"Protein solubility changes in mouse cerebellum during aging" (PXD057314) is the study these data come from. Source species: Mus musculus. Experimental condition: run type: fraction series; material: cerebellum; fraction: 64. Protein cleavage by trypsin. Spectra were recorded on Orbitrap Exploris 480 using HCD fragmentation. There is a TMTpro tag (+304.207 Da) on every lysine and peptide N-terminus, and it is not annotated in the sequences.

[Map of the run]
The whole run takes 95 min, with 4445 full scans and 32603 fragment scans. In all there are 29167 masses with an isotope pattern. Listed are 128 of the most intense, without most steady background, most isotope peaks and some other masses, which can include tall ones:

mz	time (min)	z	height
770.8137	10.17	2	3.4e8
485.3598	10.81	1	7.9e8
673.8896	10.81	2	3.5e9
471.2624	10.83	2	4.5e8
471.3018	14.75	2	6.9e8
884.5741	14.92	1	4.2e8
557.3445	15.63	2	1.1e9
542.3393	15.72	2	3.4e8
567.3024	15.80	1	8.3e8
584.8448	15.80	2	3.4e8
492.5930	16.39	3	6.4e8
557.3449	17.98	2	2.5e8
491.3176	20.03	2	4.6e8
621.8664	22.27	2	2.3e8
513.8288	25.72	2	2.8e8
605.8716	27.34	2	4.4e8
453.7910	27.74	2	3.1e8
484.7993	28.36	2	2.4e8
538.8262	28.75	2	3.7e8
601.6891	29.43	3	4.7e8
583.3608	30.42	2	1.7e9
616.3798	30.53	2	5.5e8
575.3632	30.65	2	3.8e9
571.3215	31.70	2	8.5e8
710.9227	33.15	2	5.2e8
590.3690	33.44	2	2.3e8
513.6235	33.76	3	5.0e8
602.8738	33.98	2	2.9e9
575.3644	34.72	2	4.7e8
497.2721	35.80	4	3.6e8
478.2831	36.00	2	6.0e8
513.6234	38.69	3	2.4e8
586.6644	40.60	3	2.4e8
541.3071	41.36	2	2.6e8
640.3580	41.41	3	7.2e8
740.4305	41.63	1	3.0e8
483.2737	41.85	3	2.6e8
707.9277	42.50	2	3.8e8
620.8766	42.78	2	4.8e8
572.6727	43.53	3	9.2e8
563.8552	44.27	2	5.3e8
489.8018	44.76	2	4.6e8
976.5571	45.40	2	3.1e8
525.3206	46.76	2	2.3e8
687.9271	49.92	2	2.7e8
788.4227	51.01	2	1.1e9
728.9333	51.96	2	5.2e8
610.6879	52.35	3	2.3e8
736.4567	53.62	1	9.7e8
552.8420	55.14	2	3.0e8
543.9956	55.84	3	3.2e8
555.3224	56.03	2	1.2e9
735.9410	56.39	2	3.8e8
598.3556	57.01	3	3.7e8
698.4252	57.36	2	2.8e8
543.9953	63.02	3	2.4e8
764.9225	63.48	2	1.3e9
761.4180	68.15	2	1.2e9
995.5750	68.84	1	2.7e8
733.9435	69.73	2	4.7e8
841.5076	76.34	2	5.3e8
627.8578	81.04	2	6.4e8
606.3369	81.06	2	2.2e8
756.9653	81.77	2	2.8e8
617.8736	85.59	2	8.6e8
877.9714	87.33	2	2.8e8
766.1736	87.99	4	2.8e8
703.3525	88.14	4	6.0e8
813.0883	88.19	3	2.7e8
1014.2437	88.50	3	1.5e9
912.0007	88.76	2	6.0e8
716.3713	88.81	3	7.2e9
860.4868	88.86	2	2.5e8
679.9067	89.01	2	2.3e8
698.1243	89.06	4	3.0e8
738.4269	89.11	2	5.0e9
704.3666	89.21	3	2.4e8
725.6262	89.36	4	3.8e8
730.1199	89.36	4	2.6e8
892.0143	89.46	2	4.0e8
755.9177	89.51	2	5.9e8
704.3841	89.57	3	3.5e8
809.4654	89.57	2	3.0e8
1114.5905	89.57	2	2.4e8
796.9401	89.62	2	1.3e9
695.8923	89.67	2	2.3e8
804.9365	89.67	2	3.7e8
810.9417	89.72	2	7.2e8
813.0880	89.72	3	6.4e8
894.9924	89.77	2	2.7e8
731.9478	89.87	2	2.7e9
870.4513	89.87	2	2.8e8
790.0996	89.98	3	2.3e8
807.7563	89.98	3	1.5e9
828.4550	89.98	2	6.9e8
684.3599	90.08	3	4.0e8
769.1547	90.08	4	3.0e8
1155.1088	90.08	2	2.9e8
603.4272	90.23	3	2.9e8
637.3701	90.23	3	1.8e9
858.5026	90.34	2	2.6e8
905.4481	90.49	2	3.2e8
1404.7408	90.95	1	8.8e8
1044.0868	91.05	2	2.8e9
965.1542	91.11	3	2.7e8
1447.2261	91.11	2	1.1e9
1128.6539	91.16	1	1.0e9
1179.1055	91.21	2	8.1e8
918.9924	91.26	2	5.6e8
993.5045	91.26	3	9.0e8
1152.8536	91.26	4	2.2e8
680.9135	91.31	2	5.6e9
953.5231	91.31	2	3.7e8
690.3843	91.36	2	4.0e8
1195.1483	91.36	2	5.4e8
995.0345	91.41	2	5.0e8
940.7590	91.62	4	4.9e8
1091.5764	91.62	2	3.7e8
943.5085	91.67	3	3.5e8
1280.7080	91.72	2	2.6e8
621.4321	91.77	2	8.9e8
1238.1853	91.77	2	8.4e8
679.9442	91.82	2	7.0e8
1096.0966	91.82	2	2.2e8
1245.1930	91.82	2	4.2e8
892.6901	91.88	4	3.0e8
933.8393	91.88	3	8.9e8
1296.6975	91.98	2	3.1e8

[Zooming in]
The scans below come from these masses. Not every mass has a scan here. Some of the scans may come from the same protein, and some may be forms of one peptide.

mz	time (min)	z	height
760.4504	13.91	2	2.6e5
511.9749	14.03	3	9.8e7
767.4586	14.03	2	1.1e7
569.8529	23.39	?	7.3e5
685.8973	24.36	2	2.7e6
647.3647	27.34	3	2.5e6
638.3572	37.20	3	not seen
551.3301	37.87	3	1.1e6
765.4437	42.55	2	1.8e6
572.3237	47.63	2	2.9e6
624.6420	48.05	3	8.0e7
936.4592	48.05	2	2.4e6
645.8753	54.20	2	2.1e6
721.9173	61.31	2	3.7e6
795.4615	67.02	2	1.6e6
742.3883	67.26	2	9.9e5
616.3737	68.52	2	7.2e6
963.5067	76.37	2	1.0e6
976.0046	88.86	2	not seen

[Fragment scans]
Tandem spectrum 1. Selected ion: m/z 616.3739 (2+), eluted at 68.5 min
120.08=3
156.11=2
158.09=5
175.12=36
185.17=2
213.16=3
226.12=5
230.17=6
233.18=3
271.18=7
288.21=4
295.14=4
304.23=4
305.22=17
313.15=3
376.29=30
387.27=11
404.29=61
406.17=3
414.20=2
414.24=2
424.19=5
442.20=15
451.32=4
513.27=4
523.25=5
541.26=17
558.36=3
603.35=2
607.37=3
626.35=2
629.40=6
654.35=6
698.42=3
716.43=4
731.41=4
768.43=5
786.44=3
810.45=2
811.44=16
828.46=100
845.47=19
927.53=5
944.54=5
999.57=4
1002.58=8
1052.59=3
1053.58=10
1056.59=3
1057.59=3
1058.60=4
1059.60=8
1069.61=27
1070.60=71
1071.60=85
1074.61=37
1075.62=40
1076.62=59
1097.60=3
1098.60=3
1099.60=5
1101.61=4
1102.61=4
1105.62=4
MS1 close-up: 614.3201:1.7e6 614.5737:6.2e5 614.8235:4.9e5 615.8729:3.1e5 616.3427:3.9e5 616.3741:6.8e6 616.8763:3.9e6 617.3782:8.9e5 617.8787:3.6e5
Proposed peptides: {"VPGASEVIR": "99%"}
Source protein: Neurexin-3 (Nrxn3, Q6P9K9)
Peak identities:
y1-NH3	158.09
y1	175.12
int PGA	226.12
y2-NH3	271.18
y2	288.21
intact tag	305.22
int PGAS	313.15
a1	376.29
y3	387.27
b1	404.29
int PGASE	442.20
int PGASEV	541.26
b3	558.36
y5	603.35
parent-H2O^2+	607.37
b4	629.40
b5-H2O	698.42
b5	716.43
y7	731.41
y8-H2O	810.45
y8-NH3	811.44
y8	828.46
b6	845.47
b7	944.54

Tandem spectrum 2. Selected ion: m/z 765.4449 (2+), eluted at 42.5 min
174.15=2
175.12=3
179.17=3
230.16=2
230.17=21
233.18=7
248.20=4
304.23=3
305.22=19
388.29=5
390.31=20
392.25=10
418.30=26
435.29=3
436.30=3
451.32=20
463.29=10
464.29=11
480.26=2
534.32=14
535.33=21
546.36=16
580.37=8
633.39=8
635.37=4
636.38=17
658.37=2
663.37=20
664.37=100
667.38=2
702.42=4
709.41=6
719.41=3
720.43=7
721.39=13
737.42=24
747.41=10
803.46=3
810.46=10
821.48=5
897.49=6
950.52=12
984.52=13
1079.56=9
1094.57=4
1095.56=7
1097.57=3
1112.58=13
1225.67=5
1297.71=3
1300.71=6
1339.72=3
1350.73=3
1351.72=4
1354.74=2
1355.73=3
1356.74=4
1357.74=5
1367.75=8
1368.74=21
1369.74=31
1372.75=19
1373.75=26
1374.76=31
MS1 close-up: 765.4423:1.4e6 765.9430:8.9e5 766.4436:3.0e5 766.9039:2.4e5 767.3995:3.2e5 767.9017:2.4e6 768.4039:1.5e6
Proposed peptides: {"IQSSTEEK": "99%"}
Source protein: Sideroflexin-4 (Sfxn4, Q925N1)
Peak identities:
intact tag	305.22
a1	390.31
b1	418.30
y1	451.32
b2	546.36
y2	580.37
b3	633.39
b4-H2O	702.42
y3	709.41
b4	720.43
b5-H2O	803.46
y4	810.46
b5	821.48
y5	897.49
b6	950.52
y6	984.52
b7	1079.56
y7-H2O	1094.57
y7-NH3	1095.56
y7	1112.58

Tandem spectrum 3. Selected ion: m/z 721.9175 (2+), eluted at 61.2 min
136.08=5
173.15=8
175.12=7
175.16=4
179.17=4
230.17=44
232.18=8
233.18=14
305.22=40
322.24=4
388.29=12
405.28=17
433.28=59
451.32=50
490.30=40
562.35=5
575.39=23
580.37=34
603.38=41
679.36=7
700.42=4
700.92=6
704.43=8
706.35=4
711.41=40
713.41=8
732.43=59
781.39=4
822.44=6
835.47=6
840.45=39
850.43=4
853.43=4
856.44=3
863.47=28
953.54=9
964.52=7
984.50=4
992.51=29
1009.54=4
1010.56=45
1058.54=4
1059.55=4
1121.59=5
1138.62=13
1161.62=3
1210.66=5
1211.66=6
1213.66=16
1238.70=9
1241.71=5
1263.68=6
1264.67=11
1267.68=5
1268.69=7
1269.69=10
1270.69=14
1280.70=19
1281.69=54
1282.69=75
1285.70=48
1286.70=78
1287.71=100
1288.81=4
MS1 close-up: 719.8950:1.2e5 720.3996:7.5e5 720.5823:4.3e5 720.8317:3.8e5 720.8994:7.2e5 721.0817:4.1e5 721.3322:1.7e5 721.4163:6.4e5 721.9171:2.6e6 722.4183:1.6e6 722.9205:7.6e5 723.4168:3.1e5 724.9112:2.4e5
Proposed peptides: {"QGIEMEK": "99%"}
Source protein: FERRY endosomal RAB5 effector complex subunit 3 (Ferry3, Q91YN0)
Peak identities:
intact tag	305.22
a1	405.28
b1	433.28
y1	451.32
b2	490.30
y2-H2O	562.35
a3	575.39
y2	580.37
b3	603.38
a4	704.43
y3	711.41
b4	732.43
y4-H2O	822.44
a5	835.47
y4	840.45
b5	863.47
y5	953.54
a6	964.52
b6	992.51
y6	1010.56

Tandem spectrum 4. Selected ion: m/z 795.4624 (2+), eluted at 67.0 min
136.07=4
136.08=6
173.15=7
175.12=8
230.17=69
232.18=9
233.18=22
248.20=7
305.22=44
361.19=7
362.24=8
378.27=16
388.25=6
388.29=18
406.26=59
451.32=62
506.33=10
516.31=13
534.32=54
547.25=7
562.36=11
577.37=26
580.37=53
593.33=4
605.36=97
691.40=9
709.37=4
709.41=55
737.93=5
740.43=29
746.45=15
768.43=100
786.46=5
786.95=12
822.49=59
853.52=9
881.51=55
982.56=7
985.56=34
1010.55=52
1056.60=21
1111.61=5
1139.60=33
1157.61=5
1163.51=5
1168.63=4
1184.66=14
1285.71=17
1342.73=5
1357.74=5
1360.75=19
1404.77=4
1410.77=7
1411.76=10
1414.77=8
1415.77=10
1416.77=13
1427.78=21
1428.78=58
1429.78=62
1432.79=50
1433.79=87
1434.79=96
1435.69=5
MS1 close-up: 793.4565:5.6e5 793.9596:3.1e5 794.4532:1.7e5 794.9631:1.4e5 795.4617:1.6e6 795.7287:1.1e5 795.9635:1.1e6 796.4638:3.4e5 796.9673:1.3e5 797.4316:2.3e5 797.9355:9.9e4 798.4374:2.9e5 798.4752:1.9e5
Proposed peptides: {"TQAYLEEK": "99%"}
Source protein: Atrial natriuretic peptide receptor 1 (Npr1, P18293) (or a close relative)
Peak identities:
imm Y	136.08
intact tag	305.22
a1	378.27
b1	406.26
y1	451.32
a2	506.33
b2-H2O	516.31
b2	534.32
y2-H2O	562.36
a3	577.37
y2	580.37
b3	605.36
y3-H2O	691.40
y3	709.41
a4	740.43
b4	768.43
parent-H2O^2+	786.46
parent-NH3^2+	786.95
y4	822.49
a5	853.52
b5	881.51
a6	982.56
y5	985.56
b6	1010.55
y6	1056.60
a7	1111.61
b7	1139.60
y7	1184.66

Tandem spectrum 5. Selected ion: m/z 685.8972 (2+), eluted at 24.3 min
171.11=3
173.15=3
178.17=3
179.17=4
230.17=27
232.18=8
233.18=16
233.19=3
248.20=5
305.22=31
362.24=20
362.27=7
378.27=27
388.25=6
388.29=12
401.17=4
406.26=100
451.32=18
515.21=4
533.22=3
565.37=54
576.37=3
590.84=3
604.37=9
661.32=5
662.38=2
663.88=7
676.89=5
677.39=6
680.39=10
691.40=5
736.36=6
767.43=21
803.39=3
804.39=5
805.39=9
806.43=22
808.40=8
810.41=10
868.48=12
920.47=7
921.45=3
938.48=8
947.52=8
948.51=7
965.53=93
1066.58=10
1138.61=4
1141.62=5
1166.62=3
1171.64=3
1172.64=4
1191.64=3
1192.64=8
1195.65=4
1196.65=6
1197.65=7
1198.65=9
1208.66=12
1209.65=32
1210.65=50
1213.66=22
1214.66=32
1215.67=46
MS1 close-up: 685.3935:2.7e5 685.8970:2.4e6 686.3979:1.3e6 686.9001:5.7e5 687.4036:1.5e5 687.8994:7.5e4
Proposed peptides: {"TPTSDNK": "99%"}
Source protein: Triple functional domain protein (Trio, Q0KL02)
Peak identities:
intact tag	305.22
a1	378.27
int PTSD	401.17
b1	406.26
y1	451.32
int PTSDN	515.21
y2	565.37
a3	576.37
b3	604.37
y3-H2O	662.38
parent-H2O^2+	676.89
parent-NH3^2+	677.39
y3	680.39
b4	691.40
y4	767.43
b5	806.43
y5	868.48
b6	920.47
y6-H2O	947.52
y6-NH3	948.51
y6	965.53

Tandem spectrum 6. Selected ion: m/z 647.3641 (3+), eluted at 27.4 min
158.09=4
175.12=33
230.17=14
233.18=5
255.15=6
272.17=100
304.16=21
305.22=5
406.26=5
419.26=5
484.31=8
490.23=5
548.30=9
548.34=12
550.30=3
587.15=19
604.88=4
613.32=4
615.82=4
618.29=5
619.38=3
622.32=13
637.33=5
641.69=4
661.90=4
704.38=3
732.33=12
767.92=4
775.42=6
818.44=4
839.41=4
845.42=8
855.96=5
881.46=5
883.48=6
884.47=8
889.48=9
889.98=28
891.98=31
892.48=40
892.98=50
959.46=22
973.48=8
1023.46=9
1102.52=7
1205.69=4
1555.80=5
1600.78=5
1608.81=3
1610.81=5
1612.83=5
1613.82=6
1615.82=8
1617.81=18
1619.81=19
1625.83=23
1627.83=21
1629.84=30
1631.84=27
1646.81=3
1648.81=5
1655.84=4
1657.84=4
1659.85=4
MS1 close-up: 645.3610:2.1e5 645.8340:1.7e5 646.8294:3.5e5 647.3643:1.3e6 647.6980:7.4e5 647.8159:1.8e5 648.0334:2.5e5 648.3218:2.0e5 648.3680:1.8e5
Proposed peptides: {"TKEQINQGEER": "99%"}
Source protein: Structural maintenance of chromosomes protein 6 (Smc6, Q924W5)
Peak identities:
y1-NH3	158.09
y1	175.12
y2	304.16
intact tag	305.22
b1	406.26
b3^2+	484.31
y4	490.23
b4^2+	548.34
b5^2+	604.88
y5	618.29
parent-NH3^3+	641.69
b6^2+	661.90
y6	732.33
y10^2+	767.92
y7	845.42
y8	973.48
y9	1102.52

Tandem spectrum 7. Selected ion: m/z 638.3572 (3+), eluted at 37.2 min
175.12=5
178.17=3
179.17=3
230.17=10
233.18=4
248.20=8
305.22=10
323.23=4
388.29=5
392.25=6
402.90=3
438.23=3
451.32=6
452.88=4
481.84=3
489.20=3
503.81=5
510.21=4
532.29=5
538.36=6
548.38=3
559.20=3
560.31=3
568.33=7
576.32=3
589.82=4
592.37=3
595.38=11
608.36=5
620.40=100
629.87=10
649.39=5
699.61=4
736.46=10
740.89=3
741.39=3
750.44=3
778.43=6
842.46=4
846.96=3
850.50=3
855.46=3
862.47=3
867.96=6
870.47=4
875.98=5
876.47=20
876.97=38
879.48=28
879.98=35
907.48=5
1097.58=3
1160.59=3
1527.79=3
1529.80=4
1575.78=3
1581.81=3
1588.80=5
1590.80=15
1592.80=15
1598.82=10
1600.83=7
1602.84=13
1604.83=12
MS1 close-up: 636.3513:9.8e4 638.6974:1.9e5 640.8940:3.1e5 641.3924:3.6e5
Proposed peptides: {"SSLGEERNPTSK": "90%"}
Source protein: Protein polybromo-1 (Pbrm1, Q8BSQ9)
Peak identities:
intact tag	305.22
b1	392.25
y1	451.32
y6^2+	503.81
b7^2+	532.29
y2	538.36
y7^2+	568.33
b3	592.37
b4	649.39
y4	736.46
a5	750.44
b5	778.43
y5	850.50
a6	879.48
b6	907.48
b8-NH3	1160.59

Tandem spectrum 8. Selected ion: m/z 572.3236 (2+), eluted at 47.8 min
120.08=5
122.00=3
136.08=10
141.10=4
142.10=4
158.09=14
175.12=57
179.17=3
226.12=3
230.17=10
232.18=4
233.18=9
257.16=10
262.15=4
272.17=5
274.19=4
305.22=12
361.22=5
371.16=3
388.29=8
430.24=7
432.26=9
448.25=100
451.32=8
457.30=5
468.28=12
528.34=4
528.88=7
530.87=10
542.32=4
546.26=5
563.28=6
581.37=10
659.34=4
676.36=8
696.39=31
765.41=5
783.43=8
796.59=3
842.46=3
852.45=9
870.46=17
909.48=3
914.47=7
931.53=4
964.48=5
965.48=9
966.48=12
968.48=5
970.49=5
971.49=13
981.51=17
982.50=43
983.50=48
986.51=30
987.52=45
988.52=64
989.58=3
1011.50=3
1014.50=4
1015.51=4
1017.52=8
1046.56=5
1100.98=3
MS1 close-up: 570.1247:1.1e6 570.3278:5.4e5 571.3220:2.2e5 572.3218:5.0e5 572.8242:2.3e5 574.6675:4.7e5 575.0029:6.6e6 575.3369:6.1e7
Proposed peptides: {"YLDSSVR": "99%"}
Source protein: Muskelin (Mkln1, O89050)
Peak identities:
imm Y	136.08
y1-NH3	158.09
y1	175.12
y2-NH3	257.16
y2	274.19
intact tag	305.22
y3	361.22
y4-H2O	430.24
y4	448.25
b1	468.28
y5-NH3	546.26
y5	563.28
b2	581.37
y6-NH3	659.34
y6	676.36
b3	696.39
b4-H2O	765.41
b4	783.43
a5	842.46
b5-H2O	852.45
b5	870.46

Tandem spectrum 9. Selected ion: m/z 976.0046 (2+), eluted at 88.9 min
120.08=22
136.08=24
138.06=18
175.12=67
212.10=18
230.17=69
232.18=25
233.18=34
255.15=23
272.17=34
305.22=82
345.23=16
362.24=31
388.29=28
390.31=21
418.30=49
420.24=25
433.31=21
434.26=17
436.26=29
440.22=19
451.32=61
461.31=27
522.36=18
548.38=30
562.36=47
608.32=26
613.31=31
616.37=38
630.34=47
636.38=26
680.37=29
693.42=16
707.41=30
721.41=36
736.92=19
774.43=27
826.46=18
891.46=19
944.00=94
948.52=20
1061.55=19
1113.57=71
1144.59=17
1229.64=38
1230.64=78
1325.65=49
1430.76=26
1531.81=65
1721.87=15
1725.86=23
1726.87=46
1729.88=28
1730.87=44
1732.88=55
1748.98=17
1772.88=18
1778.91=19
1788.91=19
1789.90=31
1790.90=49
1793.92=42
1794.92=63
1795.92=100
Proposed peptides: {"GVTPDSAEM[Oxidation]LPPNFR": "90%"}
Source protein: Liprin-alpha-3 (Ppfia3, P60469)
Peak identities:
imm F	120.08
y1	175.12
intact tag	305.22
b1	362.24
a2	433.31
b2	461.31
b3	562.36
y5-NH3	613.31
y5	630.34
b5	774.43
y7-CH4SO	826.46
parent-CH4SO^2+	944.00
b8	1061.55
y10-CH4SO	1113.57
b9-CH4SO	1144.59
y12-CH4SO	1325.65

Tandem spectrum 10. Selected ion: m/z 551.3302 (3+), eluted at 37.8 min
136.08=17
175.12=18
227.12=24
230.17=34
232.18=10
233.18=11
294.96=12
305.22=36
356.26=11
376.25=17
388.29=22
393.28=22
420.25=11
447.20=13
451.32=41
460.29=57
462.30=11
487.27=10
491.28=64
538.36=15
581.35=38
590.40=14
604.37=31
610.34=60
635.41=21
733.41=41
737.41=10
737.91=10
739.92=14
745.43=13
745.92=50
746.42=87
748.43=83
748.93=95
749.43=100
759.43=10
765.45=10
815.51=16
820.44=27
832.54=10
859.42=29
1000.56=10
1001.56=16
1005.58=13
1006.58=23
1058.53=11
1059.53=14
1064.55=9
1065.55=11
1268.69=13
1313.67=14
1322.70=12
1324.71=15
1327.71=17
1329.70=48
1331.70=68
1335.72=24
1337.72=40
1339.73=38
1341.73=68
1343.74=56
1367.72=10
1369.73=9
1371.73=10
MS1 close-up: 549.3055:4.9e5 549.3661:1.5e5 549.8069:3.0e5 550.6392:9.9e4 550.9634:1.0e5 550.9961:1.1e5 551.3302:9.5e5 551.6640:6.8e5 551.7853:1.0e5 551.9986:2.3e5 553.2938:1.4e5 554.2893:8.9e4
Proposed peptides: {"ADLESPQRK": "99%"}
Source protein: Krueppel-like factor 13 (Klf13, Q9JJZ6)
Peak identities:
intact tag	305.22
b1	376.25
y1	451.32
y5^2+	460.29
b2	491.28
y7^2+	581.35
y2-NH3	590.40
b3	604.37
b4	733.41
y4-NH3	815.51
b5	820.44
y4	832.54

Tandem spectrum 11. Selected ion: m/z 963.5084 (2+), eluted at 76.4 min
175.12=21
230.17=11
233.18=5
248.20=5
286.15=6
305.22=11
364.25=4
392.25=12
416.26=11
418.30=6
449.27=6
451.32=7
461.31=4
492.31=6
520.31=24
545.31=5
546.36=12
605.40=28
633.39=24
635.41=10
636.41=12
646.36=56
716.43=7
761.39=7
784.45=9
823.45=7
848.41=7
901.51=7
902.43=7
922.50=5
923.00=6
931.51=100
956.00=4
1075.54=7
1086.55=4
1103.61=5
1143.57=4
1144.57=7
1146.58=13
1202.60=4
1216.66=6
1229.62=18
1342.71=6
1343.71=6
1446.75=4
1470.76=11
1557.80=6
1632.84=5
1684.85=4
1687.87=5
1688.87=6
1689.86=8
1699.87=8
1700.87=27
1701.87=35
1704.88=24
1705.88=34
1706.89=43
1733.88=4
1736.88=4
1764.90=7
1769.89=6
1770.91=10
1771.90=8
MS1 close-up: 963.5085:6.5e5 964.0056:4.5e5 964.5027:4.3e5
Proposed peptides: {"SGAIM[Oxidation]ANLSDTEIQR": "99%"}
Source protein: Liprin-alpha-3 (Ppfia3, P60469)
Peak identities:
y1	175.12
y2-NH3	286.15
intact tag	305.22
a1	364.25
b1	392.25
y3	416.26
b2	449.27
a3	492.31
b3	520.31
y4	545.31
a4	605.40
b4	633.39
y5	646.36
b5-CH4SO	716.43
y6	761.39
y7	848.41
b7-CH4SO	901.51
parent-CH4SO^2+	931.51
y9	1075.54
y10	1146.58
b10-CH4SO	1216.66
y11-CH4SO	1229.62
y12-CH4SO	1342.71
y12-CH4SO M+1	1343.71
b12-CH4SO	1446.75
y14-CH4SO	1470.76
b14-H2O	1733.88

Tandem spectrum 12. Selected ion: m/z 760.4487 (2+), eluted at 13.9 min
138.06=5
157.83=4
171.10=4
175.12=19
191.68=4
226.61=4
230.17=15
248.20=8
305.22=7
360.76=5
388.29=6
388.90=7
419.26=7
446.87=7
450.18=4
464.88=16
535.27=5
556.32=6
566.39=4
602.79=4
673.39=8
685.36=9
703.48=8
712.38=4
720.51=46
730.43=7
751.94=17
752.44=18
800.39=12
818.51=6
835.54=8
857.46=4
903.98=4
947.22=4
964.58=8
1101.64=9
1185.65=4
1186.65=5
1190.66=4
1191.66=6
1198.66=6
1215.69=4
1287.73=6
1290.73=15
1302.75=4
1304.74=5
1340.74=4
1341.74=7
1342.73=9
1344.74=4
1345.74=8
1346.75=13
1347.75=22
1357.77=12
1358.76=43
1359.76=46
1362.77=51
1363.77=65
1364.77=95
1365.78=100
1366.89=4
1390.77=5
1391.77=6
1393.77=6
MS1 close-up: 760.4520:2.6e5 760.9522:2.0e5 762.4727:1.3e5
Proposed peptides: {"NHEDKIR": "95%"}
Source protein: EH domain-containing protein 1 (Ehd1, Q9WVK4)
Peak identities:
y1	175.12
intact tag	305.22
b1	419.26
b2	556.32
b6^2+	673.39
b3	685.36
y3-NH3	703.48
y3	720.51
parent-NH3^2+	751.94
parent-NH3^2+ M+1	752.44
b4	800.39
y4-NH3	818.51
y4	835.54
y5	964.58
y6	1101.64

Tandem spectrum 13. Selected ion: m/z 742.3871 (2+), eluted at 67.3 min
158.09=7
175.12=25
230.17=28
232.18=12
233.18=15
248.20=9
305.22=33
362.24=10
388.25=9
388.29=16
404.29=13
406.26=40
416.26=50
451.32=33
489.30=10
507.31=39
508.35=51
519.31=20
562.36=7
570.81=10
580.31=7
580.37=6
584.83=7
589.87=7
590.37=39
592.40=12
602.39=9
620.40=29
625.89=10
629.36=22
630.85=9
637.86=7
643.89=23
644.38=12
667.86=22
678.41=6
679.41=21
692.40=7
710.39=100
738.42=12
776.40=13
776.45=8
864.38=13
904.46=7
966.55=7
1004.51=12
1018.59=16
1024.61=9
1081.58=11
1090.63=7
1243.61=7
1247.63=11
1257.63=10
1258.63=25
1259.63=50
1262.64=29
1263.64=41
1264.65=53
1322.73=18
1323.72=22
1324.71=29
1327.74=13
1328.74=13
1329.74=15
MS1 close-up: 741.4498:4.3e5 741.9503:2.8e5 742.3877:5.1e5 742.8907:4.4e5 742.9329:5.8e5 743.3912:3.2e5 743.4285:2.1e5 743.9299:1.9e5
Proposed peptides: {"M[Oxidation]QMEIDQLR": "90%"}
Source protein: Liprin-alpha-3 (Ppfia3, P60469)
Peak identities:
y1-NH3	158.09
y1	175.12
intact tag	305.22
y3	416.26
b2	580.31
y5	644.38
parent-CH4SO^2+	710.39
b4-CH4SO	776.40
y7	904.46
b6-CH4SO	1004.51

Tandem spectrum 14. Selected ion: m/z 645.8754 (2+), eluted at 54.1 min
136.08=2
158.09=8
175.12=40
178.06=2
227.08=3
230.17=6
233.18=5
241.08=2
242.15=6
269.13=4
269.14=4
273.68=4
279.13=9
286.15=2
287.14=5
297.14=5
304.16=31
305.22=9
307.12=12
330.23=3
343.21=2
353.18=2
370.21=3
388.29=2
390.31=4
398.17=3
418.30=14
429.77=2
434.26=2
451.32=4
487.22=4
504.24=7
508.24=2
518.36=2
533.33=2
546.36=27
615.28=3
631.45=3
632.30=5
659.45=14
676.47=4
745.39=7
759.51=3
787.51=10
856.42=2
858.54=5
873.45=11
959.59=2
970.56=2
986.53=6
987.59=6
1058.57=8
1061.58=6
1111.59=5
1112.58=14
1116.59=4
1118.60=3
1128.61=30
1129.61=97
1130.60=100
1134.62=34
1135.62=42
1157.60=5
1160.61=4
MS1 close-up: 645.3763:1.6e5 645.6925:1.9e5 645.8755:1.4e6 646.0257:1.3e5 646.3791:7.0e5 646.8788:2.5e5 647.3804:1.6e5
Proposed peptides: {"LQLQAEER": "99%"}
Source protein: Fibroblast growth factor 2 (Fgf2, P15655)
Peak identities:
y1-NH3	158.09
y1	175.12
y2-H2O	286.15
y2-NH3	287.14
y2	304.16
intact tag	305.22
int QLQ	370.21
a1	390.31
b1	418.30
y4-NH3	487.22
y4	504.24
a2	518.36
b2	546.36
y5-NH3	615.28
a3	631.45
y5	632.30
b3	659.45
y6	745.39
a4	759.51
b4	787.51
y7-NH3	856.42
b5	858.54
y7	873.45
a6	959.59
b6-NH3	970.56
b6	987.59

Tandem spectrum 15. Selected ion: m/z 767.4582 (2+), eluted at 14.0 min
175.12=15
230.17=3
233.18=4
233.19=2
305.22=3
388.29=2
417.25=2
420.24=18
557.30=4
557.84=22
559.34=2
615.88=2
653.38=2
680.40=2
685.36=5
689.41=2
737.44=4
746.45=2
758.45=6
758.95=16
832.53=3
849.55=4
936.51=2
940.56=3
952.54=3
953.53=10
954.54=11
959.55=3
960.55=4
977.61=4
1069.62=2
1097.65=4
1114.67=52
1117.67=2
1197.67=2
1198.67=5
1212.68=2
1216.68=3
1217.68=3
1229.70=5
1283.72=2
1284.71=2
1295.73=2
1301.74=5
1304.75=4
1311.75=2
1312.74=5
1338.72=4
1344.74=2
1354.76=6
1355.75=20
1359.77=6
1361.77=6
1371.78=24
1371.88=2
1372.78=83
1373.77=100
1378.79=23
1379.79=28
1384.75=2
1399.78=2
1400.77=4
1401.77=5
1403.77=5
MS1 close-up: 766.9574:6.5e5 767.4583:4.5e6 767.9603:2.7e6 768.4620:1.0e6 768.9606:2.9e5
Proposed peptides: {"DHQKLER": "99%"}
Source protein: Calcium/calmodulin-dependent protein kinase type II subunit alpha (Camk2a, P11798) (or a close relative)
Peak identities:
y1	175.12
intact tag	305.22
y3	417.25
b1	420.24
b2	557.30
y6^2+	557.84
b4^2+	559.34
b5^2+	615.88
b6^2+	680.40
b3	685.36
parent-H2O^2+	758.45
parent-NH3^2+	758.95
y4-NH3	832.53
y4	849.55
y5	977.61
y6-NH3	1097.65
y6	1114.67
b4	1117.67

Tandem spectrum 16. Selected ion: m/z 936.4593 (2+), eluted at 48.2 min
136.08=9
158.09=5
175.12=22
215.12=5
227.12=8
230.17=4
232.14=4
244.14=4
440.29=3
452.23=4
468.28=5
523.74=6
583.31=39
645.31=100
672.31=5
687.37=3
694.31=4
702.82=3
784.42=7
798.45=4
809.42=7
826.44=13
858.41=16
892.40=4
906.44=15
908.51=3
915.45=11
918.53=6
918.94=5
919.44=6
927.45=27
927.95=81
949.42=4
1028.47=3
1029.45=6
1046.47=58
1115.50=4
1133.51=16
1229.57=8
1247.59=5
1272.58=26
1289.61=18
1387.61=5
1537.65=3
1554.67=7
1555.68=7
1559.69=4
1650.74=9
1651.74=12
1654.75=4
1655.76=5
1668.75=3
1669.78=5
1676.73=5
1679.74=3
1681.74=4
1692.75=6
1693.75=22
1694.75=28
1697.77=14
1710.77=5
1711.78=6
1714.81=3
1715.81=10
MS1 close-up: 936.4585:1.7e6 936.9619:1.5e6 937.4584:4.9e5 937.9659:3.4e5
Proposed peptides: {"YDSRPGGYGYGYGR": "99%"}
Source protein: RNA-binding protein 3 (Rbm3, O89086)
Peak identities:
imm Y	136.08
y1-NH3	158.09
y1	175.12
y2-NH3	215.12
y2	232.14
int SR	244.14
a1	440.29
y4	452.23
b1	468.28
y10^2+	523.74
b2	583.31
y12^2+	645.31
y6	672.31
y13-NH3^2+	694.31
y13^2+	702.82
a4	798.45
b4-NH3	809.42
b4	826.44
y8	892.40
parent-H2O^2+	927.45
parent-NH3^2+	927.95
y9	949.42
y10-NH3	1029.45
y10	1046.47
y12-NH3	1272.58
y12	1289.61
y13-NH3	1387.61

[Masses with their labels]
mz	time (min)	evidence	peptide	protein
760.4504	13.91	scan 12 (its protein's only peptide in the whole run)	NHEDKIR	Ehd1 (rests on one peptide)
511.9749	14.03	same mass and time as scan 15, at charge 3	DHQKLER	Camk2a (or a close relative)
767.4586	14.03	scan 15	DHQKLER	Camk2a (or a close relative)
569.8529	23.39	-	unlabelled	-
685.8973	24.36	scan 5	TPTSDNK	Trio
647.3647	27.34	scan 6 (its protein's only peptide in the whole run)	TKEQINQGEER	Smc6 (rests on one peptide)
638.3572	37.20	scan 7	SSLGEERNPTSK	Pbrm1
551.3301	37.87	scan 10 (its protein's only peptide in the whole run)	ADLESPQRK	Klf13 (rests on one peptide)
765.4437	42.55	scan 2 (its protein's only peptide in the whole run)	IQSSTEEK	Sfxn4 (rests on one peptide)
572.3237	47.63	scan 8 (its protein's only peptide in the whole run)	YLDSSVR	Mkln1 (rests on one peptide)
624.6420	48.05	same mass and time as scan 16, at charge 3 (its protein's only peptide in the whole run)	YDSRPGGYGYGYGR	Rbm3 (rests on one peptide)
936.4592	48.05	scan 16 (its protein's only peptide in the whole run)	YDSRPGGYGYGYGR	Rbm3 (rests on one peptide)
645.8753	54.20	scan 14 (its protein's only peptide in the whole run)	LQLQAEER	Fgf2 (rests on one peptide)
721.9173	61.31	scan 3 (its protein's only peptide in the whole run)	QGIEMEK	Ferry3 (rests on one peptide)
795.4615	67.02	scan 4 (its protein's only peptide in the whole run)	TQAYLEEK	Npr1 (or a close relative) (rests on one peptide)
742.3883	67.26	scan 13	M[Oxidation]QMEIDQLR	Ppfia3
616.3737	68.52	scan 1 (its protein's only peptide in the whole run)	VPGASEVIR	Nrxn3 (rests on one peptide)
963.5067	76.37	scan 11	SGAIM[Oxidation]ANLSDTEIQR	Ppfia3
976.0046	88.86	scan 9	GVTPDSAEM[Oxidation]LPPNFR	Ppfia3

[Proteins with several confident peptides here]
- Scans 9, 11 and 13: 3 peptides of Liprin-alpha-3 (Ppfia3, P60469). These scans cover residues 490-498, 867-881 and 1141-1155 of its 1194 residues.